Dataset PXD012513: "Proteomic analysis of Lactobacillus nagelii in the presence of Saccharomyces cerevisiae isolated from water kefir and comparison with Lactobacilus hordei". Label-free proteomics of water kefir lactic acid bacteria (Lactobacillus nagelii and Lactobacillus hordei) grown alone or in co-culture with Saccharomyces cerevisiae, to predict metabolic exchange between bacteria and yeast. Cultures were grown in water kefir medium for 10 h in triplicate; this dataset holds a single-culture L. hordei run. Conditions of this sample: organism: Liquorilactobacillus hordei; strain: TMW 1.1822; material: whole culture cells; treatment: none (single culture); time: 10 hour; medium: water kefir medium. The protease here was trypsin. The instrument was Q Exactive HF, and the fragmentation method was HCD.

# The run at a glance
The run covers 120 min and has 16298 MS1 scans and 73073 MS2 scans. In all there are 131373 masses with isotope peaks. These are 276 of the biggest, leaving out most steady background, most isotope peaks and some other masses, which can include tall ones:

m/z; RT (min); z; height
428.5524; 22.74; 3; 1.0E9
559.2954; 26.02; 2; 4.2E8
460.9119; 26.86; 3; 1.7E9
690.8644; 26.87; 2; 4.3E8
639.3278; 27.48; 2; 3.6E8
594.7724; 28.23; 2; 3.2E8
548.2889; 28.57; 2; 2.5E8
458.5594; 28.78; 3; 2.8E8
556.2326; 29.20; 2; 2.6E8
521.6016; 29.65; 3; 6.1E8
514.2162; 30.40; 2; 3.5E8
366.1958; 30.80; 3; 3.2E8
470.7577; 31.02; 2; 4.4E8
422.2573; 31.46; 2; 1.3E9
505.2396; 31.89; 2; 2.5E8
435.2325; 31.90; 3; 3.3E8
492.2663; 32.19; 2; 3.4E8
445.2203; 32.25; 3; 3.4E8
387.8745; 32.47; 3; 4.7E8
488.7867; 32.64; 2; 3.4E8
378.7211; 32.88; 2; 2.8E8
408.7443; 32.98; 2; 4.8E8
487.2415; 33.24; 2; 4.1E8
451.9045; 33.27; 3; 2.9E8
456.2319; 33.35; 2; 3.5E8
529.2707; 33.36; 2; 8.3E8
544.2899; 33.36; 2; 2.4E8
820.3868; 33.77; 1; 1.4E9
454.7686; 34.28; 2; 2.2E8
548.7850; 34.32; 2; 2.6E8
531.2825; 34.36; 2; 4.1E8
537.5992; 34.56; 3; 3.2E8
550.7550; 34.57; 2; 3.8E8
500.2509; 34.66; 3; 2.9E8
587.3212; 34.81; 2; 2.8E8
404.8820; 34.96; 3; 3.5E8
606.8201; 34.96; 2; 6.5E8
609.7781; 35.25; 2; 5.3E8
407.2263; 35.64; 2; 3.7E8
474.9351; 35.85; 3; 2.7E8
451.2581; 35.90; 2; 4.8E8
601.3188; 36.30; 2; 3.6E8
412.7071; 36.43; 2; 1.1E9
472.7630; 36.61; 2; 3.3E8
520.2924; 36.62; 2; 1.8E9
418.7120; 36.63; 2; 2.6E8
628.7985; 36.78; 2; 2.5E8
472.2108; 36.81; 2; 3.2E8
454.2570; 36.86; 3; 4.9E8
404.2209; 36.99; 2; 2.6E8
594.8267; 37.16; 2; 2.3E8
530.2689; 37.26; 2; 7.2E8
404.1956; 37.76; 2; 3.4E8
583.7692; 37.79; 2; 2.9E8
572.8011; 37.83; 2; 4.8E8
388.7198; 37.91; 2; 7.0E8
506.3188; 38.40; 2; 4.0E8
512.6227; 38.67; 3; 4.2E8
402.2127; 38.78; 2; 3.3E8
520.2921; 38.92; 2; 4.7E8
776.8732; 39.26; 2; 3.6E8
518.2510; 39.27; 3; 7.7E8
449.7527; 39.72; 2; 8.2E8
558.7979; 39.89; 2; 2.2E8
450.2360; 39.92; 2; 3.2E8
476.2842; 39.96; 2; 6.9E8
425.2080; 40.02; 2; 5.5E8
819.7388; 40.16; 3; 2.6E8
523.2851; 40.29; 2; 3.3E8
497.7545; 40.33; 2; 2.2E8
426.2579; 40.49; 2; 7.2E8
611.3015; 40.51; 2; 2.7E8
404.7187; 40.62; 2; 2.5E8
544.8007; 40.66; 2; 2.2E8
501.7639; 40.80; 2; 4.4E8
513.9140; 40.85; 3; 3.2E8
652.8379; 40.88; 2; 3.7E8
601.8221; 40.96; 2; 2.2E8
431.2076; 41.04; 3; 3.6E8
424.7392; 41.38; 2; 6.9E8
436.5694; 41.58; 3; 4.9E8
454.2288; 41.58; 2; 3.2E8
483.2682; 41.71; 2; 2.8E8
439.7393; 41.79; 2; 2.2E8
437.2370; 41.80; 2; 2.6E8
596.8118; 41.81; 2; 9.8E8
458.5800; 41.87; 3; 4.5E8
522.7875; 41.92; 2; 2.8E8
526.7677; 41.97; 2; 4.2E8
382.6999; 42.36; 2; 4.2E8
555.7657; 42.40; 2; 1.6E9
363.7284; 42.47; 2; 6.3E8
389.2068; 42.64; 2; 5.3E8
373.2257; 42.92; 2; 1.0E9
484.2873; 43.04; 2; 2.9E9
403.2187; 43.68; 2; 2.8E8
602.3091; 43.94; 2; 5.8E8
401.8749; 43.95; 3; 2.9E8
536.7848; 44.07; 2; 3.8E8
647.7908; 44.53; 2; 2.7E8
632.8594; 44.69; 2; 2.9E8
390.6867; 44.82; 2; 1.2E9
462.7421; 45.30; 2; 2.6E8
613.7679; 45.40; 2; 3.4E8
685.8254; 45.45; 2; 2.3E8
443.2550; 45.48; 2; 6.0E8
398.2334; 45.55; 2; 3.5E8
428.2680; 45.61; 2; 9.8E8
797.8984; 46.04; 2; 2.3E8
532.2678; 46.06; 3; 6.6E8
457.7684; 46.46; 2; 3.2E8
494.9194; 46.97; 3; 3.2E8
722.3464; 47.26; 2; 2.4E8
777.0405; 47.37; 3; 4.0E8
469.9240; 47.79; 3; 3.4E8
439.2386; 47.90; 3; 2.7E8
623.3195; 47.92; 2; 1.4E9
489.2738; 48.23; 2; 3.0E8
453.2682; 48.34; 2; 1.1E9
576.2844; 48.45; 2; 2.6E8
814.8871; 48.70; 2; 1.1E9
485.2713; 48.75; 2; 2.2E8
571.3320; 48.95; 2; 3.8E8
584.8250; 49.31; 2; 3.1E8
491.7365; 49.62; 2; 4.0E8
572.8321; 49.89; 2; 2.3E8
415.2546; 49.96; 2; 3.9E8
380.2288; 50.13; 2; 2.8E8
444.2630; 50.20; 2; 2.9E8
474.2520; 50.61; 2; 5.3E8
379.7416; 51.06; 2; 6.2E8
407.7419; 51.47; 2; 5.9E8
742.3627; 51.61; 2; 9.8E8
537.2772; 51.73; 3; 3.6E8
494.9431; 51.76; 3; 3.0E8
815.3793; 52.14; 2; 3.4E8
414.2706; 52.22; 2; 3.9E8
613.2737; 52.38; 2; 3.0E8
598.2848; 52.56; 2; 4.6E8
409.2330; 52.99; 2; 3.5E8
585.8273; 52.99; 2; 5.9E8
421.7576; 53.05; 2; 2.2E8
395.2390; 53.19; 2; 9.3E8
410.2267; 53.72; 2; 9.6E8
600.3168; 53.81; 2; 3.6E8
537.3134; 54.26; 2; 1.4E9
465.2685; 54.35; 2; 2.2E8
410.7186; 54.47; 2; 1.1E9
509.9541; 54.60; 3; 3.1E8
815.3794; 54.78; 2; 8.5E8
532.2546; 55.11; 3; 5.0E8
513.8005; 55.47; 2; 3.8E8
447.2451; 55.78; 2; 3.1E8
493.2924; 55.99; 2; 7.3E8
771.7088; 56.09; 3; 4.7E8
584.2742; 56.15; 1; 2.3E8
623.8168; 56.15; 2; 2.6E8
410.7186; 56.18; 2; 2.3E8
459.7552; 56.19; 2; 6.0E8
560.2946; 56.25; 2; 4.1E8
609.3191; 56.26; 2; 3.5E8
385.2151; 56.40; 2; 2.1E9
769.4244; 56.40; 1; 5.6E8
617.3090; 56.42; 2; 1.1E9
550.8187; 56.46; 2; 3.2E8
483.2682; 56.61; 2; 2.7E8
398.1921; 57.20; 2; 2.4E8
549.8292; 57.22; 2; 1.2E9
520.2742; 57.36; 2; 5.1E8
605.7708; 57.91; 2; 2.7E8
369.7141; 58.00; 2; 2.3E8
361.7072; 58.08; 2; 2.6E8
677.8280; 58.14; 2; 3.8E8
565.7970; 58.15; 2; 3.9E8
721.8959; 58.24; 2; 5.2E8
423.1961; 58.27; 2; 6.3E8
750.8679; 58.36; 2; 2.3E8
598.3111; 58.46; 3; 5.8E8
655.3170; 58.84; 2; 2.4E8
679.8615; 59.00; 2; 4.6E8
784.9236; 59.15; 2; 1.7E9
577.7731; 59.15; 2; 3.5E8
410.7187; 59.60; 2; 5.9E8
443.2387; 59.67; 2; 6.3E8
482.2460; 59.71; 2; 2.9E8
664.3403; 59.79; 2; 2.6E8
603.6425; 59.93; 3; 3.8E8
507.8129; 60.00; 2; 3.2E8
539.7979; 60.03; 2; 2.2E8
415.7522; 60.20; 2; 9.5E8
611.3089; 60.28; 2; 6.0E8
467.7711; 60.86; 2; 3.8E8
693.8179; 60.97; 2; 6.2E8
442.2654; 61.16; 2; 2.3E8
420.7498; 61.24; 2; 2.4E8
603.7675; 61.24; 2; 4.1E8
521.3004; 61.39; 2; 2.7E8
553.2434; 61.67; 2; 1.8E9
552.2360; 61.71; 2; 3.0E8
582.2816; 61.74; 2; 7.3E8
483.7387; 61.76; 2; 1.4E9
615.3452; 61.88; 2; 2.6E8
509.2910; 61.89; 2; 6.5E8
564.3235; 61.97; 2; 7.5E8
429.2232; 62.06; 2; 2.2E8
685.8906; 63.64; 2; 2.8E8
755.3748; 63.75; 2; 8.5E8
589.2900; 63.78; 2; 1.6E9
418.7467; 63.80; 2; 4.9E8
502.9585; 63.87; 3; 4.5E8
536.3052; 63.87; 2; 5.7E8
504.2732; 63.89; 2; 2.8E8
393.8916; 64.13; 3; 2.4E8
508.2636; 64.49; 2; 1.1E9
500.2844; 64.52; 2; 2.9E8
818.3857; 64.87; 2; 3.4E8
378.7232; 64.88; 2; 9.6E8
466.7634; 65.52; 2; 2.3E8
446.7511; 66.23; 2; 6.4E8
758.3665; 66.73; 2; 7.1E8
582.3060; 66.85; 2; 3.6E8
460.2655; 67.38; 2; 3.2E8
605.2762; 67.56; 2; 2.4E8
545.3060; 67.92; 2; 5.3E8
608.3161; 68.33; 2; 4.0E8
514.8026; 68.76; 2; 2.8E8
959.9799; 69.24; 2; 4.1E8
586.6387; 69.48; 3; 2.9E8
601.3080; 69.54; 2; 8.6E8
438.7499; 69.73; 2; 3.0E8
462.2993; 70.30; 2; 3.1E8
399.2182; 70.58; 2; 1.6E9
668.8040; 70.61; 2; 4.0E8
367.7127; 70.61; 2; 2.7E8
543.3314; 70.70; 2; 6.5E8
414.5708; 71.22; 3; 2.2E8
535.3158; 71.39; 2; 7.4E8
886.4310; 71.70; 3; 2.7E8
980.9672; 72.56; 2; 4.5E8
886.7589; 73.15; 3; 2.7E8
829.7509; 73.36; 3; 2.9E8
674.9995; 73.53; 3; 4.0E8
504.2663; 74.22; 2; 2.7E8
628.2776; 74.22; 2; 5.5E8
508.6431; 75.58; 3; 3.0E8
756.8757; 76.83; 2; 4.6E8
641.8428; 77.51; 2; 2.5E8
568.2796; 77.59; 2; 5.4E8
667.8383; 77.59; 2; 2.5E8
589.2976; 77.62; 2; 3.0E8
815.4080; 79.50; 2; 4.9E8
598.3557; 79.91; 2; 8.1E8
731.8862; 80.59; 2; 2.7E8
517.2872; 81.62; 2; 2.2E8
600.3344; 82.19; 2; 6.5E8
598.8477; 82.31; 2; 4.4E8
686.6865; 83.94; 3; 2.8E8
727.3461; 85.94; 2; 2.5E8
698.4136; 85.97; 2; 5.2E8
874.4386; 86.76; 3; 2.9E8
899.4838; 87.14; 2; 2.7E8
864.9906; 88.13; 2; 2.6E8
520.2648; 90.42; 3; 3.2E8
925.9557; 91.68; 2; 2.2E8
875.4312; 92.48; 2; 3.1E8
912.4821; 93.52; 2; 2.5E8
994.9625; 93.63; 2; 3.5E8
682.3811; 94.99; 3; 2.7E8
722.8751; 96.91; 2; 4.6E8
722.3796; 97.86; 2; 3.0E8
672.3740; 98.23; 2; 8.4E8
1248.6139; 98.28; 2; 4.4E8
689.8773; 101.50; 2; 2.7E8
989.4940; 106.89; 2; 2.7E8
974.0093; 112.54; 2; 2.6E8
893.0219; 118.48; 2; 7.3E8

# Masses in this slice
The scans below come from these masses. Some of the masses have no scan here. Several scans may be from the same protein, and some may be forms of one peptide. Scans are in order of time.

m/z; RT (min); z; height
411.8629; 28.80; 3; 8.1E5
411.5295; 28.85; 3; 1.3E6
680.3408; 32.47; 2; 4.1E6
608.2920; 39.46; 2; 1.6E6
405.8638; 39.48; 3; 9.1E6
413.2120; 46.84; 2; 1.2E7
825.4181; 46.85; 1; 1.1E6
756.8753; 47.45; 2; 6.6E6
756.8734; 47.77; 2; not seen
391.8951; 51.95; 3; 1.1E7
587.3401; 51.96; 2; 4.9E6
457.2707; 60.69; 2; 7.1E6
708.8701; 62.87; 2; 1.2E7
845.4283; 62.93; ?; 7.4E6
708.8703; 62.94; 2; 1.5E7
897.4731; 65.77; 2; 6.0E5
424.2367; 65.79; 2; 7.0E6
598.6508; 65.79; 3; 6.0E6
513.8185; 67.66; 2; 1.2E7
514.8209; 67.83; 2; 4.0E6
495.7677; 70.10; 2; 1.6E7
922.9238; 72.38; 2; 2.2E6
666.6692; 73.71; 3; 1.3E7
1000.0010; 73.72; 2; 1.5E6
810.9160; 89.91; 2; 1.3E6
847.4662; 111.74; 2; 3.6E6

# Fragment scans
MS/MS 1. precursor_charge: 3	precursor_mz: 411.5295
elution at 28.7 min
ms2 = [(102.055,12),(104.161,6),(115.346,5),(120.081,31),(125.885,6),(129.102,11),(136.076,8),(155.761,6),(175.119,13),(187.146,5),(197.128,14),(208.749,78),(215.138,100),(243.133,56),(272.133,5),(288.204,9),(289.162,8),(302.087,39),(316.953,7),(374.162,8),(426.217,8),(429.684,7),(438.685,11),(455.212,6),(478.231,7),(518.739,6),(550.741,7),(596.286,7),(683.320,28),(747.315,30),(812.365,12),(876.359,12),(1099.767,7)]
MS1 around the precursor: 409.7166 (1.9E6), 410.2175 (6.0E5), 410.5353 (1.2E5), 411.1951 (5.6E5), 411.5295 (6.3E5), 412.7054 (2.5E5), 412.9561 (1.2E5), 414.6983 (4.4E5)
Candidate: LEIESSM(+15.99)HNR with an M+1 precursor
Probability: 99%
From: Polyphosphate kinase (ppk, A0A3S6QNH4, Liquorilactobacillus hordei)
Peak assignments:
- immonium E, 102.055
- y1, 175.119
- a2, 215.138
- b2, 243.133
- y2-NH3, 272.133
- y2, 289.162
- y6 2+, 374.162
- y3, 426.217
- y7-H2O 2+, 429.684
- y7 2+, 438.685
- y9-H2O 2+, 550.741
- y5-CH4SO, 596.286
- y6-CH4SO, 683.320
- y6, 747.315
- y7-CH4SO, 812.365
- y7, 876.359

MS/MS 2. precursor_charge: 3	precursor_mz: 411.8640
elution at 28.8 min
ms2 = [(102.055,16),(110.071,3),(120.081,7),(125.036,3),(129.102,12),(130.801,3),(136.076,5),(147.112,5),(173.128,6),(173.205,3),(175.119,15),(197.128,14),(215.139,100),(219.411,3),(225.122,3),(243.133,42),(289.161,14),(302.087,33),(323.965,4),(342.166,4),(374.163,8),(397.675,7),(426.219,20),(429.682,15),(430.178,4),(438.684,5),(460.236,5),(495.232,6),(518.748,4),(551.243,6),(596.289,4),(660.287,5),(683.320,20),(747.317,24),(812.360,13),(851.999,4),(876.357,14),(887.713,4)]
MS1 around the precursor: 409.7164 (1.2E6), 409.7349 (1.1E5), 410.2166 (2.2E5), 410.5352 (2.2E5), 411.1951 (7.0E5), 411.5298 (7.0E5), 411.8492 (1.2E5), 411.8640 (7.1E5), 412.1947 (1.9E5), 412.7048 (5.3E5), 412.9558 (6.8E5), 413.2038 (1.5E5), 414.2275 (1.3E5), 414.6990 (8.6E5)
Candidate: LEIESSM(+15.99)HNR with an M+2 precursor
Probability: 99%
From: Polyphosphate kinase (ppk, A0A3S6QNH4, Liquorilactobacillus hordei)
Peak assignments:
- immonium E, 102.055
- immonium H, 110.071
- y1, 175.119
- a2, 215.139
- b2-H2O, 225.122
- b2, 243.133
- y2, 289.161
- y6-CH4SO 2+, 342.166
- y6 2+, 374.163
- y3, 426.219
- y7-H2O 2+, 429.682
- y7 2+, 438.684
- y5-CH4SO, 596.289
- y5, 660.287
- y6-CH4SO, 683.320
- y6, 747.317
- y7-CH4SO, 812.360
- y7, 876.357

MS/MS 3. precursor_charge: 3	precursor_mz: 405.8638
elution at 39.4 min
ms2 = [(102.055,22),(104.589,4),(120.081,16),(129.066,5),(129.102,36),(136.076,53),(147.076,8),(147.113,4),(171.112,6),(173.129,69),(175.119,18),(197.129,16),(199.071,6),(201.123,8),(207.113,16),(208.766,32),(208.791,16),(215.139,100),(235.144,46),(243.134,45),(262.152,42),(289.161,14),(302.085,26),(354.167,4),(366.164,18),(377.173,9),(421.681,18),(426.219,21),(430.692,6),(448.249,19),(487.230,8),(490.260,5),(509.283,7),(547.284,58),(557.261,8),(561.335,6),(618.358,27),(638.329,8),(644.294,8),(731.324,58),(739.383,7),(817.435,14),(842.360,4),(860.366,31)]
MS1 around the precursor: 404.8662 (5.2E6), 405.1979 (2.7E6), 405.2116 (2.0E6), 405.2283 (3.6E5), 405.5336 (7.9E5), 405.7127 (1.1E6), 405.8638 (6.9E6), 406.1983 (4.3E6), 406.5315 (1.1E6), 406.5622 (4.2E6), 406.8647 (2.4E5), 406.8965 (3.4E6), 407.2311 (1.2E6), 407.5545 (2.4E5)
Candidate: LEIESSMHNR
Probability: 99%
From: Polyphosphate kinase (ppk, A0A3S6QNH4, Liquorilactobacillus hordei)
Peak assignments:
- immonium E, 102.055
- y1, 175.119
- a2, 215.139
- b2, 243.134
- y2, 289.161
- y6 2+, 366.164
- y7-H2O 2+, 421.681
- y3, 426.219
- y7 2+, 430.692
- y8 2+, 487.230
- y4, 557.261
- y5, 644.294
- y6, 731.324
- y7-H2O, 842.360
- y7, 860.366

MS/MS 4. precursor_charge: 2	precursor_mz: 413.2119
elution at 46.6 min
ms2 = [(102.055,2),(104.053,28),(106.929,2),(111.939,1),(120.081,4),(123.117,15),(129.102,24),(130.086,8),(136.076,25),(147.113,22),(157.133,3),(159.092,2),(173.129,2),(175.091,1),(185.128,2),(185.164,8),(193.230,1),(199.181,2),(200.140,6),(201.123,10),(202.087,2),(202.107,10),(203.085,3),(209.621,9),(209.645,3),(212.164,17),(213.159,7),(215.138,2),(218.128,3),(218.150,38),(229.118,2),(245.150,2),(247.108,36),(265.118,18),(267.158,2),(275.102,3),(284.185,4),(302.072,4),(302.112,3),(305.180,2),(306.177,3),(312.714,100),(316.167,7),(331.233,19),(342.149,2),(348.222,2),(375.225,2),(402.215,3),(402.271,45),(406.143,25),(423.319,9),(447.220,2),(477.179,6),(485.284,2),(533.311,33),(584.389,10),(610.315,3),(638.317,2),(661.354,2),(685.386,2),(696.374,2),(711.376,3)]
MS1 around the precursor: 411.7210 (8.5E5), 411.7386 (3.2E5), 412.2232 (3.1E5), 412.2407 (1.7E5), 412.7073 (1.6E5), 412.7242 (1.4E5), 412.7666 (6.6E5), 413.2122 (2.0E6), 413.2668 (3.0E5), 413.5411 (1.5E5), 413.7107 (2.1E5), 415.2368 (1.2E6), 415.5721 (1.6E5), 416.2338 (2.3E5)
Candidate: EYMALAK
Probability: 99%
From: Sporulation initiation inhibitor protein Soj (BSQ49_10735, A0A3S6QWK9, Liquorilactobacillus hordei)
Peak assignments:
- a1, 102.055
- immonium M, 104.053
- y1-H2O, 129.102
- y1-NH3, 130.086
- immonium Y, 136.076
- y1, 147.113
- internal AL-CO, 157.133
- internal MA-CO, 175.091
- internal AL, 185.128
- y2-H2O, 200.140
- y2-NH3, 201.123
- internal MA, 203.085
- y2, 218.150
- a2, 265.118
- y5 2+, 267.158
- b2-H2O, 275.102
- internal MAL, 316.167
- y3, 331.233
- y4, 402.271
- b3-H2O, 406.143
- b4-H2O, 477.179
- y5, 533.311
- y6, 696.374

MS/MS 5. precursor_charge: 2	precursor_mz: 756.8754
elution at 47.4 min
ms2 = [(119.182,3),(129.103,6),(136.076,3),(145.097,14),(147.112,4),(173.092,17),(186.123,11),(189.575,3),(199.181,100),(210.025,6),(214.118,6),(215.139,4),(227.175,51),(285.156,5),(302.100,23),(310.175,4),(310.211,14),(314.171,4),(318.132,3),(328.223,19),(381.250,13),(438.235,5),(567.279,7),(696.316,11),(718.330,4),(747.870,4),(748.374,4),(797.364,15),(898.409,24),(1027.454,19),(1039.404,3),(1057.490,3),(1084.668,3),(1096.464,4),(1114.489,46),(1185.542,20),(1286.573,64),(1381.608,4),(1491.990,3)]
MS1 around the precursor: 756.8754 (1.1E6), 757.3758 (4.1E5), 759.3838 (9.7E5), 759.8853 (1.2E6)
Candidate: LITASETTEEQYK
Probability: 99%
From: Polyphosphate kinase (ppk, A0A3S6QNH4, Liquorilactobacillus hordei)
Peak assignments:
- y1-H2O, 129.103
- immonium Y, 136.076
- internal TA-CO, 145.097
- y1, 147.112
- internal TA, 173.092
- a2, 199.181
- internal IT, 215.139
- b2, 227.175
- y2, 310.175
- b3-H2O, 310.211
- internal SET, 318.132
- b3, 328.223
- b4-H2O, 381.250
- y3, 438.235
- y4, 567.279
- y5, 696.316
- parent-H2O 2+, 747.870
- parent-NH3 2+, 748.374
- y6, 797.364
- y7, 898.409
- y8, 1027.454
- b10-H2O, 1057.490
- y9-H2O, 1096.464
- y9, 1114.489
- y10, 1185.542
- y11, 1286.573

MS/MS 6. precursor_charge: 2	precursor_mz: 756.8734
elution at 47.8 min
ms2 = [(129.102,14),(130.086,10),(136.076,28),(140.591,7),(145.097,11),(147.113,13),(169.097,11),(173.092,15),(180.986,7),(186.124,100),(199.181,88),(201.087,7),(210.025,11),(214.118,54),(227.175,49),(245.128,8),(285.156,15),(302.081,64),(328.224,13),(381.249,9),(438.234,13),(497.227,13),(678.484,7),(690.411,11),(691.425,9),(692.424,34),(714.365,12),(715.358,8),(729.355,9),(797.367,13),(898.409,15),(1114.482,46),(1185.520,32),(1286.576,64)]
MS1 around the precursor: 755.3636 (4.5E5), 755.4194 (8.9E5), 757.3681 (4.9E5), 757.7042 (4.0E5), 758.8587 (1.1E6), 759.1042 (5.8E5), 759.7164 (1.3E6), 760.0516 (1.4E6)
The same precursor as scan 5 and at about the same time. The peaks in common include scan 5's b3, y1, y3, y6, y7, y9, y10 and y11.
Candidate: LITASETTEEQYK
Probability: 99%
From: Polyphosphate kinase (ppk, A0A3S6QNH4, Liquorilactobacillus hordei)
Peak assignments:
- y1-H2O, 129.102
- y1-NH3, 130.086
- immonium Y, 136.076
- internal TA-CO, 145.097
- y1, 147.113
- internal TA, 173.092
- a2, 199.181
- b2, 227.175
- b3, 328.224
- b4-H2O, 381.249
- y3, 438.234
- y6, 797.367
- y7, 898.409
- y9, 1114.482
- y10, 1185.520
- y11, 1286.576

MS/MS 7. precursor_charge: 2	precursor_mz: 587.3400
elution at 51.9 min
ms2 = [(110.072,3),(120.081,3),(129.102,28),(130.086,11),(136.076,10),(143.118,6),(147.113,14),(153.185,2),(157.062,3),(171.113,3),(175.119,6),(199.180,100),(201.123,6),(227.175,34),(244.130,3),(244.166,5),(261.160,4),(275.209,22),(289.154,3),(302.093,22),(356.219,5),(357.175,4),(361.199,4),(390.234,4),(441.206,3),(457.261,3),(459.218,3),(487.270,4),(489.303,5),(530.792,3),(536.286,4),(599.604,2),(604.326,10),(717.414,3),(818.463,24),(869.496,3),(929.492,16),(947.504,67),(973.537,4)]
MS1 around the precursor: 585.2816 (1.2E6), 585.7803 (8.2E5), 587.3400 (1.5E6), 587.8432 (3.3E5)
Candidate: LIETLDVDKK
Probability: 99%
From: Polyphosphate kinase (ppk, A0A3S6QNH4, Liquorilactobacillus hordei)
Peak assignments:
- y1-H2O, 129.102
- y1-NH3, 130.086
- y1, 147.113
- a2, 199.180
- b2, 227.175
- internal DK, 244.130
- y2, 275.209
- b3, 356.219
- y3, 390.234
- b4, 457.261
- y4, 489.303
- y5, 604.326
- y6, 717.414
- y7, 818.463
- y8-H2O, 929.492
- y8, 947.504

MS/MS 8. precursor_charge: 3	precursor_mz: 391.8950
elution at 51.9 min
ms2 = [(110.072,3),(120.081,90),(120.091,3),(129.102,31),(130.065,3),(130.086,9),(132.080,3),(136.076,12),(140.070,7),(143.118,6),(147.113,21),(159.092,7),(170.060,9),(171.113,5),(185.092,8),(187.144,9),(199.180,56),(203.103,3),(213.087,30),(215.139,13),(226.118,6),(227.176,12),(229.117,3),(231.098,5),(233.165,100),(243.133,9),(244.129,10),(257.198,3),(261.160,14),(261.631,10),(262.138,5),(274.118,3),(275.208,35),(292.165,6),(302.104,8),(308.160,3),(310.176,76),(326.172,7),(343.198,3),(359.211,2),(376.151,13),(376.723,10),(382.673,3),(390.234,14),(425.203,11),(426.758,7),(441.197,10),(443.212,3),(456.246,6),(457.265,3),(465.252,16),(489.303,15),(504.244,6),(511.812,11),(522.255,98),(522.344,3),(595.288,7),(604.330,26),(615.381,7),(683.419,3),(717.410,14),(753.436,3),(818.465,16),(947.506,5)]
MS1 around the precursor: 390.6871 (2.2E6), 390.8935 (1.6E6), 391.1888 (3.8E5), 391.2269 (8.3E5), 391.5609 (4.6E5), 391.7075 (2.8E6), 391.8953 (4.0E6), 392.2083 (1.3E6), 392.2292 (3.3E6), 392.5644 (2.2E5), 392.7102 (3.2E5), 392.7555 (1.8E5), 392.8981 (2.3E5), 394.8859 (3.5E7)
The same neutral mass as scan 7, at another charge and at about the same time. The peaks in common include that scan's y1, y2, y3, y4, y5, y6, y7 and y8.
Candidate: LIETLDVDKK
Probability: 99%
From: Polyphosphate kinase (ppk, A0A3S6QNH4, Liquorilactobacillus hordei)
Peak assignments:
- y1-H2O, 129.102
- y1-NH3, 130.086
- y1, 147.113
- a2, 199.180
- b2, 227.176
- y2-H2O, 257.198
- y2, 275.208
- internal VDK, 343.198
- y6 2+, 359.211
- y3, 390.234
- internal LDVD, 443.212
- b4, 457.265
- y8-H2O 2+, 465.252
- y4, 489.303
- y5, 604.330
- y6, 717.410
- y7, 818.465
- y8, 947.506

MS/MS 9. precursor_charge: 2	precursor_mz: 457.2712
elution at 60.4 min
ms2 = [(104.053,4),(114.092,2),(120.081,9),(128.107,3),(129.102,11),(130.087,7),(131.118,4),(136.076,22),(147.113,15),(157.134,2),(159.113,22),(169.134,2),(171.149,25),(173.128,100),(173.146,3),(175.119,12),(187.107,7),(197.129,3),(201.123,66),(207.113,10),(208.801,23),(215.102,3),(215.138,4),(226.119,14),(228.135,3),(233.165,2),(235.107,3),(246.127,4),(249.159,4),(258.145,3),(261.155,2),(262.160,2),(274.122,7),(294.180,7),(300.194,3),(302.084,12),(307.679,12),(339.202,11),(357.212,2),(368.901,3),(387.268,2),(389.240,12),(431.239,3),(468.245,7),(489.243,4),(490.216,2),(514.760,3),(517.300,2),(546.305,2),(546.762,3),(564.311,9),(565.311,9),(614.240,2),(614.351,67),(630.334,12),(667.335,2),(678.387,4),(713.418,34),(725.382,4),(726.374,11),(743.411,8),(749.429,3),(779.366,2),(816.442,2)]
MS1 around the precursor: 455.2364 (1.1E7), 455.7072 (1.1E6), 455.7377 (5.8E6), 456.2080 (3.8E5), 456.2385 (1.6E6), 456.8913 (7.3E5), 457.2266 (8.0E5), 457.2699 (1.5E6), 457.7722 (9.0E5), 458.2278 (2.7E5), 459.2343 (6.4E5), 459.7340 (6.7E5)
Candidate: SIVPQLEK
Probability: 99%
From: Polyphosphate kinase (ppk, A0A3S6QNH4, Liquorilactobacillus hordei)
Peak assignments:
- y1-H2O, 129.102
- y1-NH3, 130.087
- y1, 147.113
- internal VP-CO, 169.134
- a2, 173.128
- internal VP, 197.129
- b2, 201.123
- internal PQ, 226.119
- y2-H2O, 258.145
- b3, 300.194
- y5 2+, 307.679
- internal PQL, 339.202
- y6 2+, 357.212
- y3, 389.240
- internal PQLE, 468.245
- y4, 517.300
- y5, 614.351
- y6, 713.418

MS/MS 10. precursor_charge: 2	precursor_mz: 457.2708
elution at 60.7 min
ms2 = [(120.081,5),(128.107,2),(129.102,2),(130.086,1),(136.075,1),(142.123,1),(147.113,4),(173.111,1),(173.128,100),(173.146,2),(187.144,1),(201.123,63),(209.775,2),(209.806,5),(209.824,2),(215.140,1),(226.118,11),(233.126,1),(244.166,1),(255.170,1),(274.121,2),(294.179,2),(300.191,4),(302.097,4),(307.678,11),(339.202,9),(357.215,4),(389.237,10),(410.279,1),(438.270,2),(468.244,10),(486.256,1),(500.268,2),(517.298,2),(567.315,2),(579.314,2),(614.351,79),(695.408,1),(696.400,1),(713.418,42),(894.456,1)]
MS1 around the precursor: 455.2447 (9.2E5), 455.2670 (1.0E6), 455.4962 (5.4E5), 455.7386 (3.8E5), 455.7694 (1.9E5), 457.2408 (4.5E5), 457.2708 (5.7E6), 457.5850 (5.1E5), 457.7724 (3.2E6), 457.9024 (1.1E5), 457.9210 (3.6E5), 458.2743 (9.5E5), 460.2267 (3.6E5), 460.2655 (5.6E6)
The same precursor as scan 9 and at about the same time. Recurring here: scan 9's b3, y1, y3, y4, y5, y5 2+, y6 and y6 2+.
Candidate: SIVPQLEK
Probability: 99%
From: Polyphosphate kinase (ppk, A0A3S6QNH4, Liquorilactobacillus hordei)
Peak assignments:
- y1-H2O, 129.102
- y1-NH3, 130.086
- y1, 147.113
- a2, 173.128
- b2, 201.123
- internal PQ, 226.118
- b3, 300.191
- y5 2+, 307.678
- internal PQL, 339.202
- y6 2+, 357.215
- y3, 389.237
- internal IVPQ, 438.270
- internal PQLE, 468.244
- y4-NH3, 500.268
- y4, 517.298
- y5, 614.351
- y6-H2O, 695.408
- y6, 713.418

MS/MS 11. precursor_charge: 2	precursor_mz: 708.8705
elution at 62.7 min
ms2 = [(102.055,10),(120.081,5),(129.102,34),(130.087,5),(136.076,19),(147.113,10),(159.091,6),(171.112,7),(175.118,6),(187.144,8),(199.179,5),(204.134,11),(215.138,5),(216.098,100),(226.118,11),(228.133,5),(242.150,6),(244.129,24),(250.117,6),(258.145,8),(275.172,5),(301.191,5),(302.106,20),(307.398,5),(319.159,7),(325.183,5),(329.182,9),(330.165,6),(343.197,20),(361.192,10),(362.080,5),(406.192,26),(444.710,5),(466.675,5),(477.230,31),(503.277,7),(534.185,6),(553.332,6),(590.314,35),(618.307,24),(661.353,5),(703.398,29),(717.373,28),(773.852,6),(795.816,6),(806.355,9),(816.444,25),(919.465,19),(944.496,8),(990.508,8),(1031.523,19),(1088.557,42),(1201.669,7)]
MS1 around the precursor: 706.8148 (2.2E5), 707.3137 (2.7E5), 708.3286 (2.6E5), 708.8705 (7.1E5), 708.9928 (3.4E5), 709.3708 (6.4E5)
Candidate: TNLGSQVVDEVQK
Probability: 99%
From: Sporulation initiation inhibitor protein Soj (BSQ49_10735, A0A3S6QWK9, Liquorilactobacillus hordei)
Peak assignments:
- immonium E, 102.055
- y1-H2O, 129.102
- y1-NH3, 130.087
- y1, 147.113
- b2, 216.098
- y2-NH3, 258.145
- y2, 275.172
- a3, 301.191
- b3, 329.182
- y4, 503.277
- y5, 618.307
- y6, 717.373
- y7, 816.444
- y8, 944.496
- y9, 1031.523
- y10, 1088.557
Probably mixed in: DKVPSM(+15.99)SDEEASELLASDGK/3 at m/z 708.66, with y2 204.134, b2 244.129, y3 319.159, b3 343.197, y4 406.192, y5 477.230, y6 590.314, y7 703.398, y9 919.465, y10 990.508

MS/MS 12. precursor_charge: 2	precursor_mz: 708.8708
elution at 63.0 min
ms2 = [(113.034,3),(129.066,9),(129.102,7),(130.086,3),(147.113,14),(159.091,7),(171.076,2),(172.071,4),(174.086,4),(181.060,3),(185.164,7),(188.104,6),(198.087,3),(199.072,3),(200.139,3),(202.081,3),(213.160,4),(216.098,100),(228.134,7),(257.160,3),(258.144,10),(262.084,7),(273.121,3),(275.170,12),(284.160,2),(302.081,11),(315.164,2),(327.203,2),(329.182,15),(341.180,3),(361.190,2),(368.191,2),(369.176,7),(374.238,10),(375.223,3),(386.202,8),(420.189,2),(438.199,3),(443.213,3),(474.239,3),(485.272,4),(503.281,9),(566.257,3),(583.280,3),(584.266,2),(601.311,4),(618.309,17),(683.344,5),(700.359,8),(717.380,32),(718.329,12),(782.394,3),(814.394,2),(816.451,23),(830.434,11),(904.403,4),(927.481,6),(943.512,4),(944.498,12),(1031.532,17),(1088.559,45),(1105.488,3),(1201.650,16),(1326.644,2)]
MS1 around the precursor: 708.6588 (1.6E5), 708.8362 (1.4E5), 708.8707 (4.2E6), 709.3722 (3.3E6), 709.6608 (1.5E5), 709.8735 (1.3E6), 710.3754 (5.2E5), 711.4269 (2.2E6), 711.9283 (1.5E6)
Same precursor as scan 11 and at about the same time. The peaks in common include scan 11's y2, y4, y5, y6, y7, y8, y9 and y10.
Candidate: TNLGSQVVDEVQK
Probability: 99%
From: Sporulation initiation inhibitor protein Soj (BSQ49_10735, A0A3S6QWK9, Liquorilactobacillus hordei)
Peak assignments:
- y1-H2O, 129.102
- y1-NH3, 130.086
- y1, 147.113
- a2, 188.104
- b2-H2O, 198.087
- b2-NH3, 199.072
- internal NL-CO, 200.139
- b2, 216.098
- internal NL, 228.134
- y2-H2O, 257.160
- y2-NH3, 258.144
- internal GSQ, 273.121
- y2, 275.170
- internal SQV, 315.164
- internal QVV, 327.203
- b3, 329.182
- b4-H2O, 368.191
- b4-NH3, 369.176
- y3, 374.238
- b4, 386.202
- internal VVDE, 443.213
- y4-H2O, 485.272
- y4, 503.281
- b6-H2O, 583.280
- b6-NH3, 584.266
- y5, 618.309
- b7-NH3, 683.344
- b7, 700.359
- y6, 717.380
- b8-NH3, 782.394
- y7, 816.451
- y8-NH3, 927.481
- y8, 944.498
- y9, 1031.532
- y10, 1088.559
- y11, 1201.650

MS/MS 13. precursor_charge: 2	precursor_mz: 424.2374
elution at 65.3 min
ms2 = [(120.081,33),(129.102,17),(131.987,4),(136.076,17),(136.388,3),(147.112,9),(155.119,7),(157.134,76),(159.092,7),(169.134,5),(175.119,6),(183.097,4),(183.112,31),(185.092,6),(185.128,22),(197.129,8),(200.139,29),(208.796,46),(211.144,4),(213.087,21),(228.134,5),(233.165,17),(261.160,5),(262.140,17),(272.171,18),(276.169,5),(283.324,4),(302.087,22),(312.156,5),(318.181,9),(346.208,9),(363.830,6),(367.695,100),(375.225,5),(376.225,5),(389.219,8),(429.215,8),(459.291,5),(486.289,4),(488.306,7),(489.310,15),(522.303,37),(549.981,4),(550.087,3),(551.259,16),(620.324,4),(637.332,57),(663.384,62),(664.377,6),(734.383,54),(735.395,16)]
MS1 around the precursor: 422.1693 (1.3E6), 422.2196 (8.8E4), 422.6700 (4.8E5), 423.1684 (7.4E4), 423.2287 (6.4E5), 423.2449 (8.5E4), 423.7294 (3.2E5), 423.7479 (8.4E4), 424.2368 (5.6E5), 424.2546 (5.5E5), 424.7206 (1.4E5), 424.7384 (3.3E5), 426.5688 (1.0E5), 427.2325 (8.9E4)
Candidate: IPDVFTR
Probability: 95%
From: Polyphosphate kinase (ppk, A0A3S6QNH4, Liquorilactobacillus hordei)
Peak assignments:
- immonium F, 120.081
- y1, 175.119
- b2, 211.144
- y2, 276.169
- internal PDV, 312.156
- y6 2+, 367.695
- y4, 522.303
- y5, 637.332
- y6, 734.383

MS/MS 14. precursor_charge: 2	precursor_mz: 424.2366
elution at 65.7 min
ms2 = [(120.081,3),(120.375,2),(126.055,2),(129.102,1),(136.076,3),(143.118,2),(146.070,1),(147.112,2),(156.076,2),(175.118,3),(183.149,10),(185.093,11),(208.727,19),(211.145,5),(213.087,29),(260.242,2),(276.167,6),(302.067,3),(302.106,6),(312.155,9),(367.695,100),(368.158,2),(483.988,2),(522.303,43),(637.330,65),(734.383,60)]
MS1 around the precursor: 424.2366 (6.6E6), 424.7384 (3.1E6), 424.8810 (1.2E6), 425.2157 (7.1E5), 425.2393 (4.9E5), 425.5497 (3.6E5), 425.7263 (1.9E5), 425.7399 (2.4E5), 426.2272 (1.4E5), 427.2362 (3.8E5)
The same precursor as scan 13 and at about the same time. Shared peaks include that scan's b2, y1, y2, y4, y5, y6 and y6 2+.
Candidate: IPDVFTR
Probability: 99%
From: Polyphosphate kinase (ppk, A0A3S6QNH4, Liquorilactobacillus hordei)
Peak assignments:
- immonium F, 120.081
- y1, 175.118
- a2, 183.149
- internal PD-CO, 185.093
- b2, 211.145
- internal PD, 213.087
- y2, 276.167
- internal PDV, 312.155
- y6 2+, 367.695
- y4, 522.303
- y5, 637.330
- y6, 734.383

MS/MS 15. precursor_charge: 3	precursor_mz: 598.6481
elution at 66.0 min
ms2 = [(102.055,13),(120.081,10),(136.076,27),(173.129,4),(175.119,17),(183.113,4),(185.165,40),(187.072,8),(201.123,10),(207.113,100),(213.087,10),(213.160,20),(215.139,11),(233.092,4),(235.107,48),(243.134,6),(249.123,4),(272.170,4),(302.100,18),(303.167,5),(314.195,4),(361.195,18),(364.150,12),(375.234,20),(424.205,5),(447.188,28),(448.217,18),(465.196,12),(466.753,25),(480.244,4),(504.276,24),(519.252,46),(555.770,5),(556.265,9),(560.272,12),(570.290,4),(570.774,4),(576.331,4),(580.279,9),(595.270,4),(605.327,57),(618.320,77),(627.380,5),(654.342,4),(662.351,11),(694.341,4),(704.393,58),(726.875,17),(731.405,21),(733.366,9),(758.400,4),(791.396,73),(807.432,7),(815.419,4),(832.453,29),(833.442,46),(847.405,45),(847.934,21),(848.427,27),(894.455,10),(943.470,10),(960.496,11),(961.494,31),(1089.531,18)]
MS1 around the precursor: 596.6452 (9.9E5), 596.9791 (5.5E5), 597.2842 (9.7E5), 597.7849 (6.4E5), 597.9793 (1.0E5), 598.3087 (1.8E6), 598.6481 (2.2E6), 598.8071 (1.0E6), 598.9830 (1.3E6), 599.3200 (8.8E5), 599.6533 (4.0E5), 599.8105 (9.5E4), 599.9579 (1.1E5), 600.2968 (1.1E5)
Candidate: YNIRGENIEVTESIR with an M+1 precursor
Probability: 90%
Peak assignments:
- immonium E, 102.055
- immonium Y, 136.076
- y1, 175.119
- y5 2+, 303.167
- y3, 375.234
- b7 2+, 424.205
- y4, 504.276
- y5, 605.327
- y6, 704.393
- b6, 733.366
- y13 2+, 758.400
- y14 2+, 815.419
- y7, 833.442
- b7, 847.405
- b8-NH3, 943.470
- b8, 960.496
- b8 M+1, 961.494
- b9, 1089.531
Probably mixed in: ADNSLVDFGEK/2 at m/z 597.79, with b2 187.072, y4 480.244, y5 595.270, y6 694.341, y8 894.455

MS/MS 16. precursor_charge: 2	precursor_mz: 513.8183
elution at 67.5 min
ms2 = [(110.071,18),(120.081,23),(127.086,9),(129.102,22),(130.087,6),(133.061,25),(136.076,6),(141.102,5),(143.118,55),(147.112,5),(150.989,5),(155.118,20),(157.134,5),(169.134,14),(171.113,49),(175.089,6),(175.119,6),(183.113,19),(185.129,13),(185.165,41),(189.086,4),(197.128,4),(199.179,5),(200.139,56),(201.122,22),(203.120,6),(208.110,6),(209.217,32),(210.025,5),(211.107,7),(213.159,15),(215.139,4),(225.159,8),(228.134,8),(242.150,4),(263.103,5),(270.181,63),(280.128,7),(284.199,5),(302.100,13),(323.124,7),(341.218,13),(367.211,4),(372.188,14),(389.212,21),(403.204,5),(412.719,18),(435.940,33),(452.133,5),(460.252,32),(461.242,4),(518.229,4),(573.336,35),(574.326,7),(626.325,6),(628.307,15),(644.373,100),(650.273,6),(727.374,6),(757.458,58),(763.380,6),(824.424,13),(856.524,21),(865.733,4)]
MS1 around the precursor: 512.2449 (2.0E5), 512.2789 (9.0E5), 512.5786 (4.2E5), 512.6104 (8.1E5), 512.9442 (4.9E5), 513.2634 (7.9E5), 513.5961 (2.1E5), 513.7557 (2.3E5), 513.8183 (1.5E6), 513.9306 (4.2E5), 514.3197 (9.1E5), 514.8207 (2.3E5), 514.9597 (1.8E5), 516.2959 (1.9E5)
Candidate: GIVIALANQK
Probability: 99%
From: Sporulation initiation inhibitor protein Soj (BSQ49_10735, A0A3S6QWK9, Liquorilactobacillus hordei)
Peak assignments:
- y1-H2O, 129.102
- y1-NH3, 130.087
- a2, 143.118
- y1, 147.112
- internal IA-CO, 157.134
- b2, 171.113
- internal IA, 185.129
- internal IV-CO, 185.165
- internal IV, 213.159
- b3, 270.181
- internal VIA, 284.199
- y3-NH3, 372.188
- y3, 389.212
- y4, 460.252
- y5, 573.336
- y6, 644.373
- y7, 757.458
- y8, 856.524

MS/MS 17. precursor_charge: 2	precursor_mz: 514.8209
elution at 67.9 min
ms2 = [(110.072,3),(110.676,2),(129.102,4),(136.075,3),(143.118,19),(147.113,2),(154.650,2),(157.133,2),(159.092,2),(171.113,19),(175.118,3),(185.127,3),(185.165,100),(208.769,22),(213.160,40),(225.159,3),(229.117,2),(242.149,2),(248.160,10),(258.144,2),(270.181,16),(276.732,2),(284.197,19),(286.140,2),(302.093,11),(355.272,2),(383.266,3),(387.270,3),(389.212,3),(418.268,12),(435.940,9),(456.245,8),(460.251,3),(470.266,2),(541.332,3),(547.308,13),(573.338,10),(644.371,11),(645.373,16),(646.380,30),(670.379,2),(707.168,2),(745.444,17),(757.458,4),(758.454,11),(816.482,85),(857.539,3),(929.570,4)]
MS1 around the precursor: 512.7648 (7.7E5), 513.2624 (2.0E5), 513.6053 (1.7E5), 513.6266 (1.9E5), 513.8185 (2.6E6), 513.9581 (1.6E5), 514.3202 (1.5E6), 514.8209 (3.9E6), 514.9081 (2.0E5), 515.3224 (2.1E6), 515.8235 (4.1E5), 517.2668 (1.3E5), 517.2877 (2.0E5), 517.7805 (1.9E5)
Candidate: GIVIALANQK with an M+2 precursor
Probability: 99%
From: Sporulation initiation inhibitor protein Soj (BSQ49_10735, A0A3S6QWK9, Liquorilactobacillus hordei)
Peak assignments:
- y1-H2O, 129.102
- a2, 143.118
- y1, 147.113
- b2, 171.113
- y2-NH3, 258.144
- b3, 270.181
- a4, 355.272
- b4, 383.266
- y3, 389.212
- y4, 460.251
- y5, 573.338
- y6, 644.371
- y6 M+1, 645.373
- y6 M+2, 646.380
- y7, 757.458

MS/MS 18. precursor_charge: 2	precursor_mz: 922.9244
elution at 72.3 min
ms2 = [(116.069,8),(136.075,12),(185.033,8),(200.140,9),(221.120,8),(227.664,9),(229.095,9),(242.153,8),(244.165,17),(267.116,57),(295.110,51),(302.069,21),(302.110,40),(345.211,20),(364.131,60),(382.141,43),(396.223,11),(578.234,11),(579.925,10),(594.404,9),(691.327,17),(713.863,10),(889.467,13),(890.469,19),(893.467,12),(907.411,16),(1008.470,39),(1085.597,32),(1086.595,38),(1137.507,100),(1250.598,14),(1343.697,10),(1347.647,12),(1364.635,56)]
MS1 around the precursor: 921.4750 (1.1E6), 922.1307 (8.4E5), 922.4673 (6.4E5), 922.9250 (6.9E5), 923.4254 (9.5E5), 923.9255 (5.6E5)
Candidate: MYSVNIETTDASGMTPK
Probability: 99%
From: Polyphosphate kinase (ppk, A0A3S6QNH4, Liquorilactobacillus hordei)
Peak assignments:
- immonium Y, 136.075
- y2, 244.165
- a2, 267.116
- b2, 295.110
- y3, 345.211
- b3-H2O, 364.131
- b3, 382.141
- b5-NH3, 578.234
- y9, 907.411
- y10, 1008.470
- y11, 1137.507
- y12, 1250.598
- y13, 1364.635

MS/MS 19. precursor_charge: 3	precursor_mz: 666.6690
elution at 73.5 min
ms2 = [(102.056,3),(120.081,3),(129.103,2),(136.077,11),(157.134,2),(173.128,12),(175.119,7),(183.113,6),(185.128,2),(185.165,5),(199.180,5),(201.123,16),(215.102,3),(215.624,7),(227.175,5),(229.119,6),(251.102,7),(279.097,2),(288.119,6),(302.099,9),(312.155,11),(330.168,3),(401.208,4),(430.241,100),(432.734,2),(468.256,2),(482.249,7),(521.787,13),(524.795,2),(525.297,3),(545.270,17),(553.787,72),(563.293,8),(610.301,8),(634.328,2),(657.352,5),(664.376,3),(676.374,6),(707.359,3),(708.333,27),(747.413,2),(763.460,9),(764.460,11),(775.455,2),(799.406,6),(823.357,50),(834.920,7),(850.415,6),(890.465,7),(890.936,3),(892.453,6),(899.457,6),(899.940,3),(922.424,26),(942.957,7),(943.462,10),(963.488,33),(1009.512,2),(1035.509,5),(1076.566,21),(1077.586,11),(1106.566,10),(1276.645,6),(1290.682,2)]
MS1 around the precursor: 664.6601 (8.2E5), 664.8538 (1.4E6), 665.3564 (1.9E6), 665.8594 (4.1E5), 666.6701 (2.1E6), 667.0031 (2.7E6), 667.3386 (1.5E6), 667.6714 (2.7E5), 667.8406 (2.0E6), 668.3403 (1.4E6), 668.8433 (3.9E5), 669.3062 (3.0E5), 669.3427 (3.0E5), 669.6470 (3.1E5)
Candidate: LSEAPSHGLAIVDYDPASR
Probability: 99%
From: Sporulation initiation inhibitor protein Soj (BSQ49_10735, A0A3S6QWK9, Liquorilactobacillus hordei)
Peak assignments:
- immonium E, 102.056
- immonium Y, 136.077
- internal LA-CO, 157.134
- a2, 173.128
- y1, 175.119
- b2-H2O, 183.113
- internal LA, 185.128
- b2, 201.123
- internal VD, 215.102
- y4 2+, 215.624
- internal DY-CO, 251.102
- internal DY, 279.097
- internal SEA, 288.119
- b3-H2O, 312.155
- b3, 330.168
- b4, 401.208
- y4, 430.241
- b10 2+, 482.249
- y5, 545.270
- internal PSHGLA, 563.293
- y13 2+, 707.359
- y6, 708.333
- y15 2+, 799.406
- y7, 823.357
- y16 2+, 834.920
- y17-NH3 2+, 890.936
- b9, 892.453
- y8, 922.424
- y18 2+, 942.957
- y18 2+ M+1, 943.462
- b10, 963.488
- y9, 1035.509
- b11, 1076.566
- y12, 1276.645
- b13, 1290.682

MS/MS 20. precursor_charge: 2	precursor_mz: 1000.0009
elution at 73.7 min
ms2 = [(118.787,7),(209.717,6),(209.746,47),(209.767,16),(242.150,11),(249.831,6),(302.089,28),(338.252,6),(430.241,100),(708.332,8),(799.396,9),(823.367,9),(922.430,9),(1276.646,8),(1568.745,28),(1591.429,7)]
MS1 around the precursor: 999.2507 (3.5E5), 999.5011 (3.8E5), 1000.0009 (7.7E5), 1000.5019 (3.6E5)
Candidate: LSEAPSHGLAIVDYDPASR with an M+1 precursor
Probability: 90%
From: Sporulation initiation inhibitor protein Soj (BSQ49_10735, A0A3S6QWK9, Liquorilactobacillus hordei)
Peak assignments:
- internal GLA, 242.150
- y4, 430.241
- y6, 708.332
- y15 2+, 799.396
- y7, 823.367
- y8, 922.430
- y12, 1276.646
- b15, 1568.745

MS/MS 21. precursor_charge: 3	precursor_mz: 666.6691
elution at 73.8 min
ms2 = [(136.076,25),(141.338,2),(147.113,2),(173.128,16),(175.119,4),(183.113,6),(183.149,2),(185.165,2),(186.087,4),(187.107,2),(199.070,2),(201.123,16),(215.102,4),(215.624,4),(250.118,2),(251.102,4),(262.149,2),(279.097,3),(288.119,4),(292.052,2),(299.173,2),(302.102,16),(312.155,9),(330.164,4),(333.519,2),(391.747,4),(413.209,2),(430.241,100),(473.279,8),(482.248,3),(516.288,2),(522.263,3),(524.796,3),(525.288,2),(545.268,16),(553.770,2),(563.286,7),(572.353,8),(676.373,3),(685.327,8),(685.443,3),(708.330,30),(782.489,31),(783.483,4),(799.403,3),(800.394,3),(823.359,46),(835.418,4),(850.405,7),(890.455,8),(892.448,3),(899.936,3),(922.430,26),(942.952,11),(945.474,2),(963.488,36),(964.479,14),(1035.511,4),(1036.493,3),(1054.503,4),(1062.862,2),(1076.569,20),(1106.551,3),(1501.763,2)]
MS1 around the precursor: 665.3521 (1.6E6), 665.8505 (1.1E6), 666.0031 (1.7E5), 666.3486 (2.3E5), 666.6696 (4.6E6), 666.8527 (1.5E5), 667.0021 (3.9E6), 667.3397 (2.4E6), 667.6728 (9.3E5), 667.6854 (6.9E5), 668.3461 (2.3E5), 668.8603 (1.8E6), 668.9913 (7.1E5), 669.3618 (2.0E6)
Same precursor as scan 19 and at about the same time. Shared peaks include scan 19's y4 2+, y5, y6, y7, y8, y9, y15 2+ and y18 2+.
Candidate: LSEAPSHGLAIVDYDPASR
Probability: 99%
From: Sporulation initiation inhibitor protein Soj (BSQ49_10735, A0A3S6QWK9, Liquorilactobacillus hordei)
Peak assignments:
- immonium Y, 136.076
- a2, 173.128
- y1, 175.119
- b2-H2O, 183.113
- internal VD-CO, 187.107
- b2, 201.123
- internal VD, 215.102
- y4 2+, 215.624
- internal DY-CO, 251.102
- y2, 262.149
- internal DY, 279.097
- internal SEA, 288.119
- b3-H2O, 312.155
- b3, 330.164
- y4-NH3, 413.209
- y4, 430.241
- b10 2+, 482.248
- y5, 545.268
- y6, 708.330
- y15 2+, 799.403
- y7, 823.359
- b9, 892.448
- y8, 922.430
- y18 2+, 942.952
- b10-H2O, 945.474
- b10, 963.488
- y9, 1035.511
- b11, 1076.569
- y10, 1106.551

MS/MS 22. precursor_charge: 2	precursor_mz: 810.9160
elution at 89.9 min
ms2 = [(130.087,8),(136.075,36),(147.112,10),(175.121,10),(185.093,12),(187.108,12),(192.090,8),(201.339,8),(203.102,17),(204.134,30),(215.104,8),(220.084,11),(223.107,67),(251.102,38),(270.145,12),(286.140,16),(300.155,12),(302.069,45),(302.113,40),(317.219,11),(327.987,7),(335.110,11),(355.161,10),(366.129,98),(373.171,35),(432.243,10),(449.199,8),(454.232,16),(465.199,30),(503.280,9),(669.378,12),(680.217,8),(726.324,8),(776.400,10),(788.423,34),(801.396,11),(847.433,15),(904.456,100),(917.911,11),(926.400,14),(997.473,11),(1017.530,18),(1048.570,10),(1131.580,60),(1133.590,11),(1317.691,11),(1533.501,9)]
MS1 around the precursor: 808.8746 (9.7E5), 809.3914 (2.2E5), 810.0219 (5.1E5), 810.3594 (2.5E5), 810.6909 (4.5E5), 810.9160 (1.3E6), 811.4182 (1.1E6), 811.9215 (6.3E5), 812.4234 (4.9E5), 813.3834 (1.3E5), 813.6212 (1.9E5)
Candidate: TTTSVNLGAC(+57.02)LADLGK
Probability: 99%
From: Sporulation initiation inhibitor protein Soj (BSQ49_10735, A0A3S6QWK9, Liquorilactobacillus hordei)
Peak assignments:
- y1-NH3, 130.087
- y1, 147.112
- b2-H2O, 185.093
- y2-NH3, 187.108
- b2, 203.102
- y2, 204.134
- b3-H2O, 286.140
- internal LAD, 300.155
- y3, 317.219
- b4-H2O, 373.171
- y4, 432.243
- y5, 503.280
- y7, 776.400
- y8, 847.433
- y9, 904.456
- y10, 1017.530
- y11, 1131.580
- y13, 1317.691

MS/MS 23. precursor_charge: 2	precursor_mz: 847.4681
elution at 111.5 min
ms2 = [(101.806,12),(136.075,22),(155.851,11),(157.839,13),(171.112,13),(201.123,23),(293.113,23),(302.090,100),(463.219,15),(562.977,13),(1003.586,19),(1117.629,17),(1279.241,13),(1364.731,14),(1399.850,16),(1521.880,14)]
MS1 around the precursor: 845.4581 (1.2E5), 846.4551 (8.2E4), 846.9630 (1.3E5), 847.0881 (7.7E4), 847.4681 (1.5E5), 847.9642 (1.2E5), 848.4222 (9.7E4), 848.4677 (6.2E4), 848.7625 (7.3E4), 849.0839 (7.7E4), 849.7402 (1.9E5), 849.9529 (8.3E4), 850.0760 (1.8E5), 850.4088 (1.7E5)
Candidate: AVYEINGPIDLTFLK with an M+1 precursor
Probability: 90%
From: Polyphosphate kinase (ppk, A0A3S6QNH4, Liquorilactobacillus hordei)
Peak assignments:
- immonium Y, 136.075
- b2, 171.112
- b4, 463.219
- y9, 1003.586
- y10, 1117.629

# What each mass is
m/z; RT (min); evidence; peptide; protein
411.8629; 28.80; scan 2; LEIESSM(+15.99)HNR with an M+2 precursor; ppk
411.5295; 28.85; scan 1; LEIESSM(+15.99)HNR with an M+1 precursor; ppk
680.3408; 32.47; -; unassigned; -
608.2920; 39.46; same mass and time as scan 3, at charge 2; LEIESSMHNR; ppk
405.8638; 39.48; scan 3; LEIESSMHNR; ppk
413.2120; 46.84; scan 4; EYMALAK; Sporulation initiation inhibitor protein Soj (A0A3S6QWK9)
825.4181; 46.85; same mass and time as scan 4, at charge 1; EYMALAK; Sporulation initiation inhibitor protein Soj (A0A3S6QWK9)
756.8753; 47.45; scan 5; LITASETTEEQYK; ppk
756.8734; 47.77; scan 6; LITASETTEEQYK; ppk
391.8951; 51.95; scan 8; LIETLDVDKK; ppk
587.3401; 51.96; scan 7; LIETLDVDKK; ppk
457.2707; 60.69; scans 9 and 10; SIVPQLEK; ppk
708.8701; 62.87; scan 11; TNLGSQVVDEVQK; Sporulation initiation inhibitor protein Soj (A0A3S6QWK9)
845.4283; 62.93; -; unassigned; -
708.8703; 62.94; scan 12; TNLGSQVVDEVQK; Sporulation initiation inhibitor protein Soj (A0A3S6QWK9)
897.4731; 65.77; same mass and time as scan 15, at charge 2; YNIRGENIEVTESIR with an M+1 precursor; -
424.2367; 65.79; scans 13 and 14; IPDVFTR; ppk
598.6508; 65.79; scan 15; YNIRGENIEVTESIR with an M+1 precursor; -
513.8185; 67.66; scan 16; GIVIALANQK; Sporulation initiation inhibitor protein Soj (A0A3S6QWK9)
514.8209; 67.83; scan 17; GIVIALANQK with an M+2 precursor; Sporulation initiation inhibitor protein Soj (A0A3S6QWK9)
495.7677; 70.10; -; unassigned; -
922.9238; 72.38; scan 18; MYSVNIETTDASGMTPK; ppk
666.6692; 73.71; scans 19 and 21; LSEAPSHGLAIVDYDPASR; Sporulation initiation inhibitor protein Soj (A0A3S6QWK9)
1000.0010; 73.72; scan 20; LSEAPSHGLAIVDYDPASR with an M+1 precursor; Sporulation initiation inhibitor protein Soj (A0A3S6QWK9)
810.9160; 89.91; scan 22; TTTSVNLGAC(+57.02)LADLGK; Sporulation initiation inhibitor protein Soj (A0A3S6QWK9)
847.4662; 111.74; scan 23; AVYEINGPIDLTFLK with an M+1 precursor; ppk

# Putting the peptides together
- Scans 1, 2, 3, 5, 6, 7, 8, 9, 10, 13, 14, 18 and 23: 7 peptides of Polyphosphate kinase (ppk, A0A3S6QNH4, Liquorilactobacillus hordei). These scans cover residues 63-79, 103-110, 115-127, 182-188, 262-271 and 276-300 of its 719 residues.
- Scans 4, 11, 12, 16, 17, 19, 20, 21 and 22: 5 peptides of Sporulation initiation inhibitor protein Soj (BSQ49_10735, A0A3S6QWK9, Liquorilactobacillus hordei). These scans cover residues 2-11, 17-32, 190-202, 219-237 and 241-247 of its 255 residues.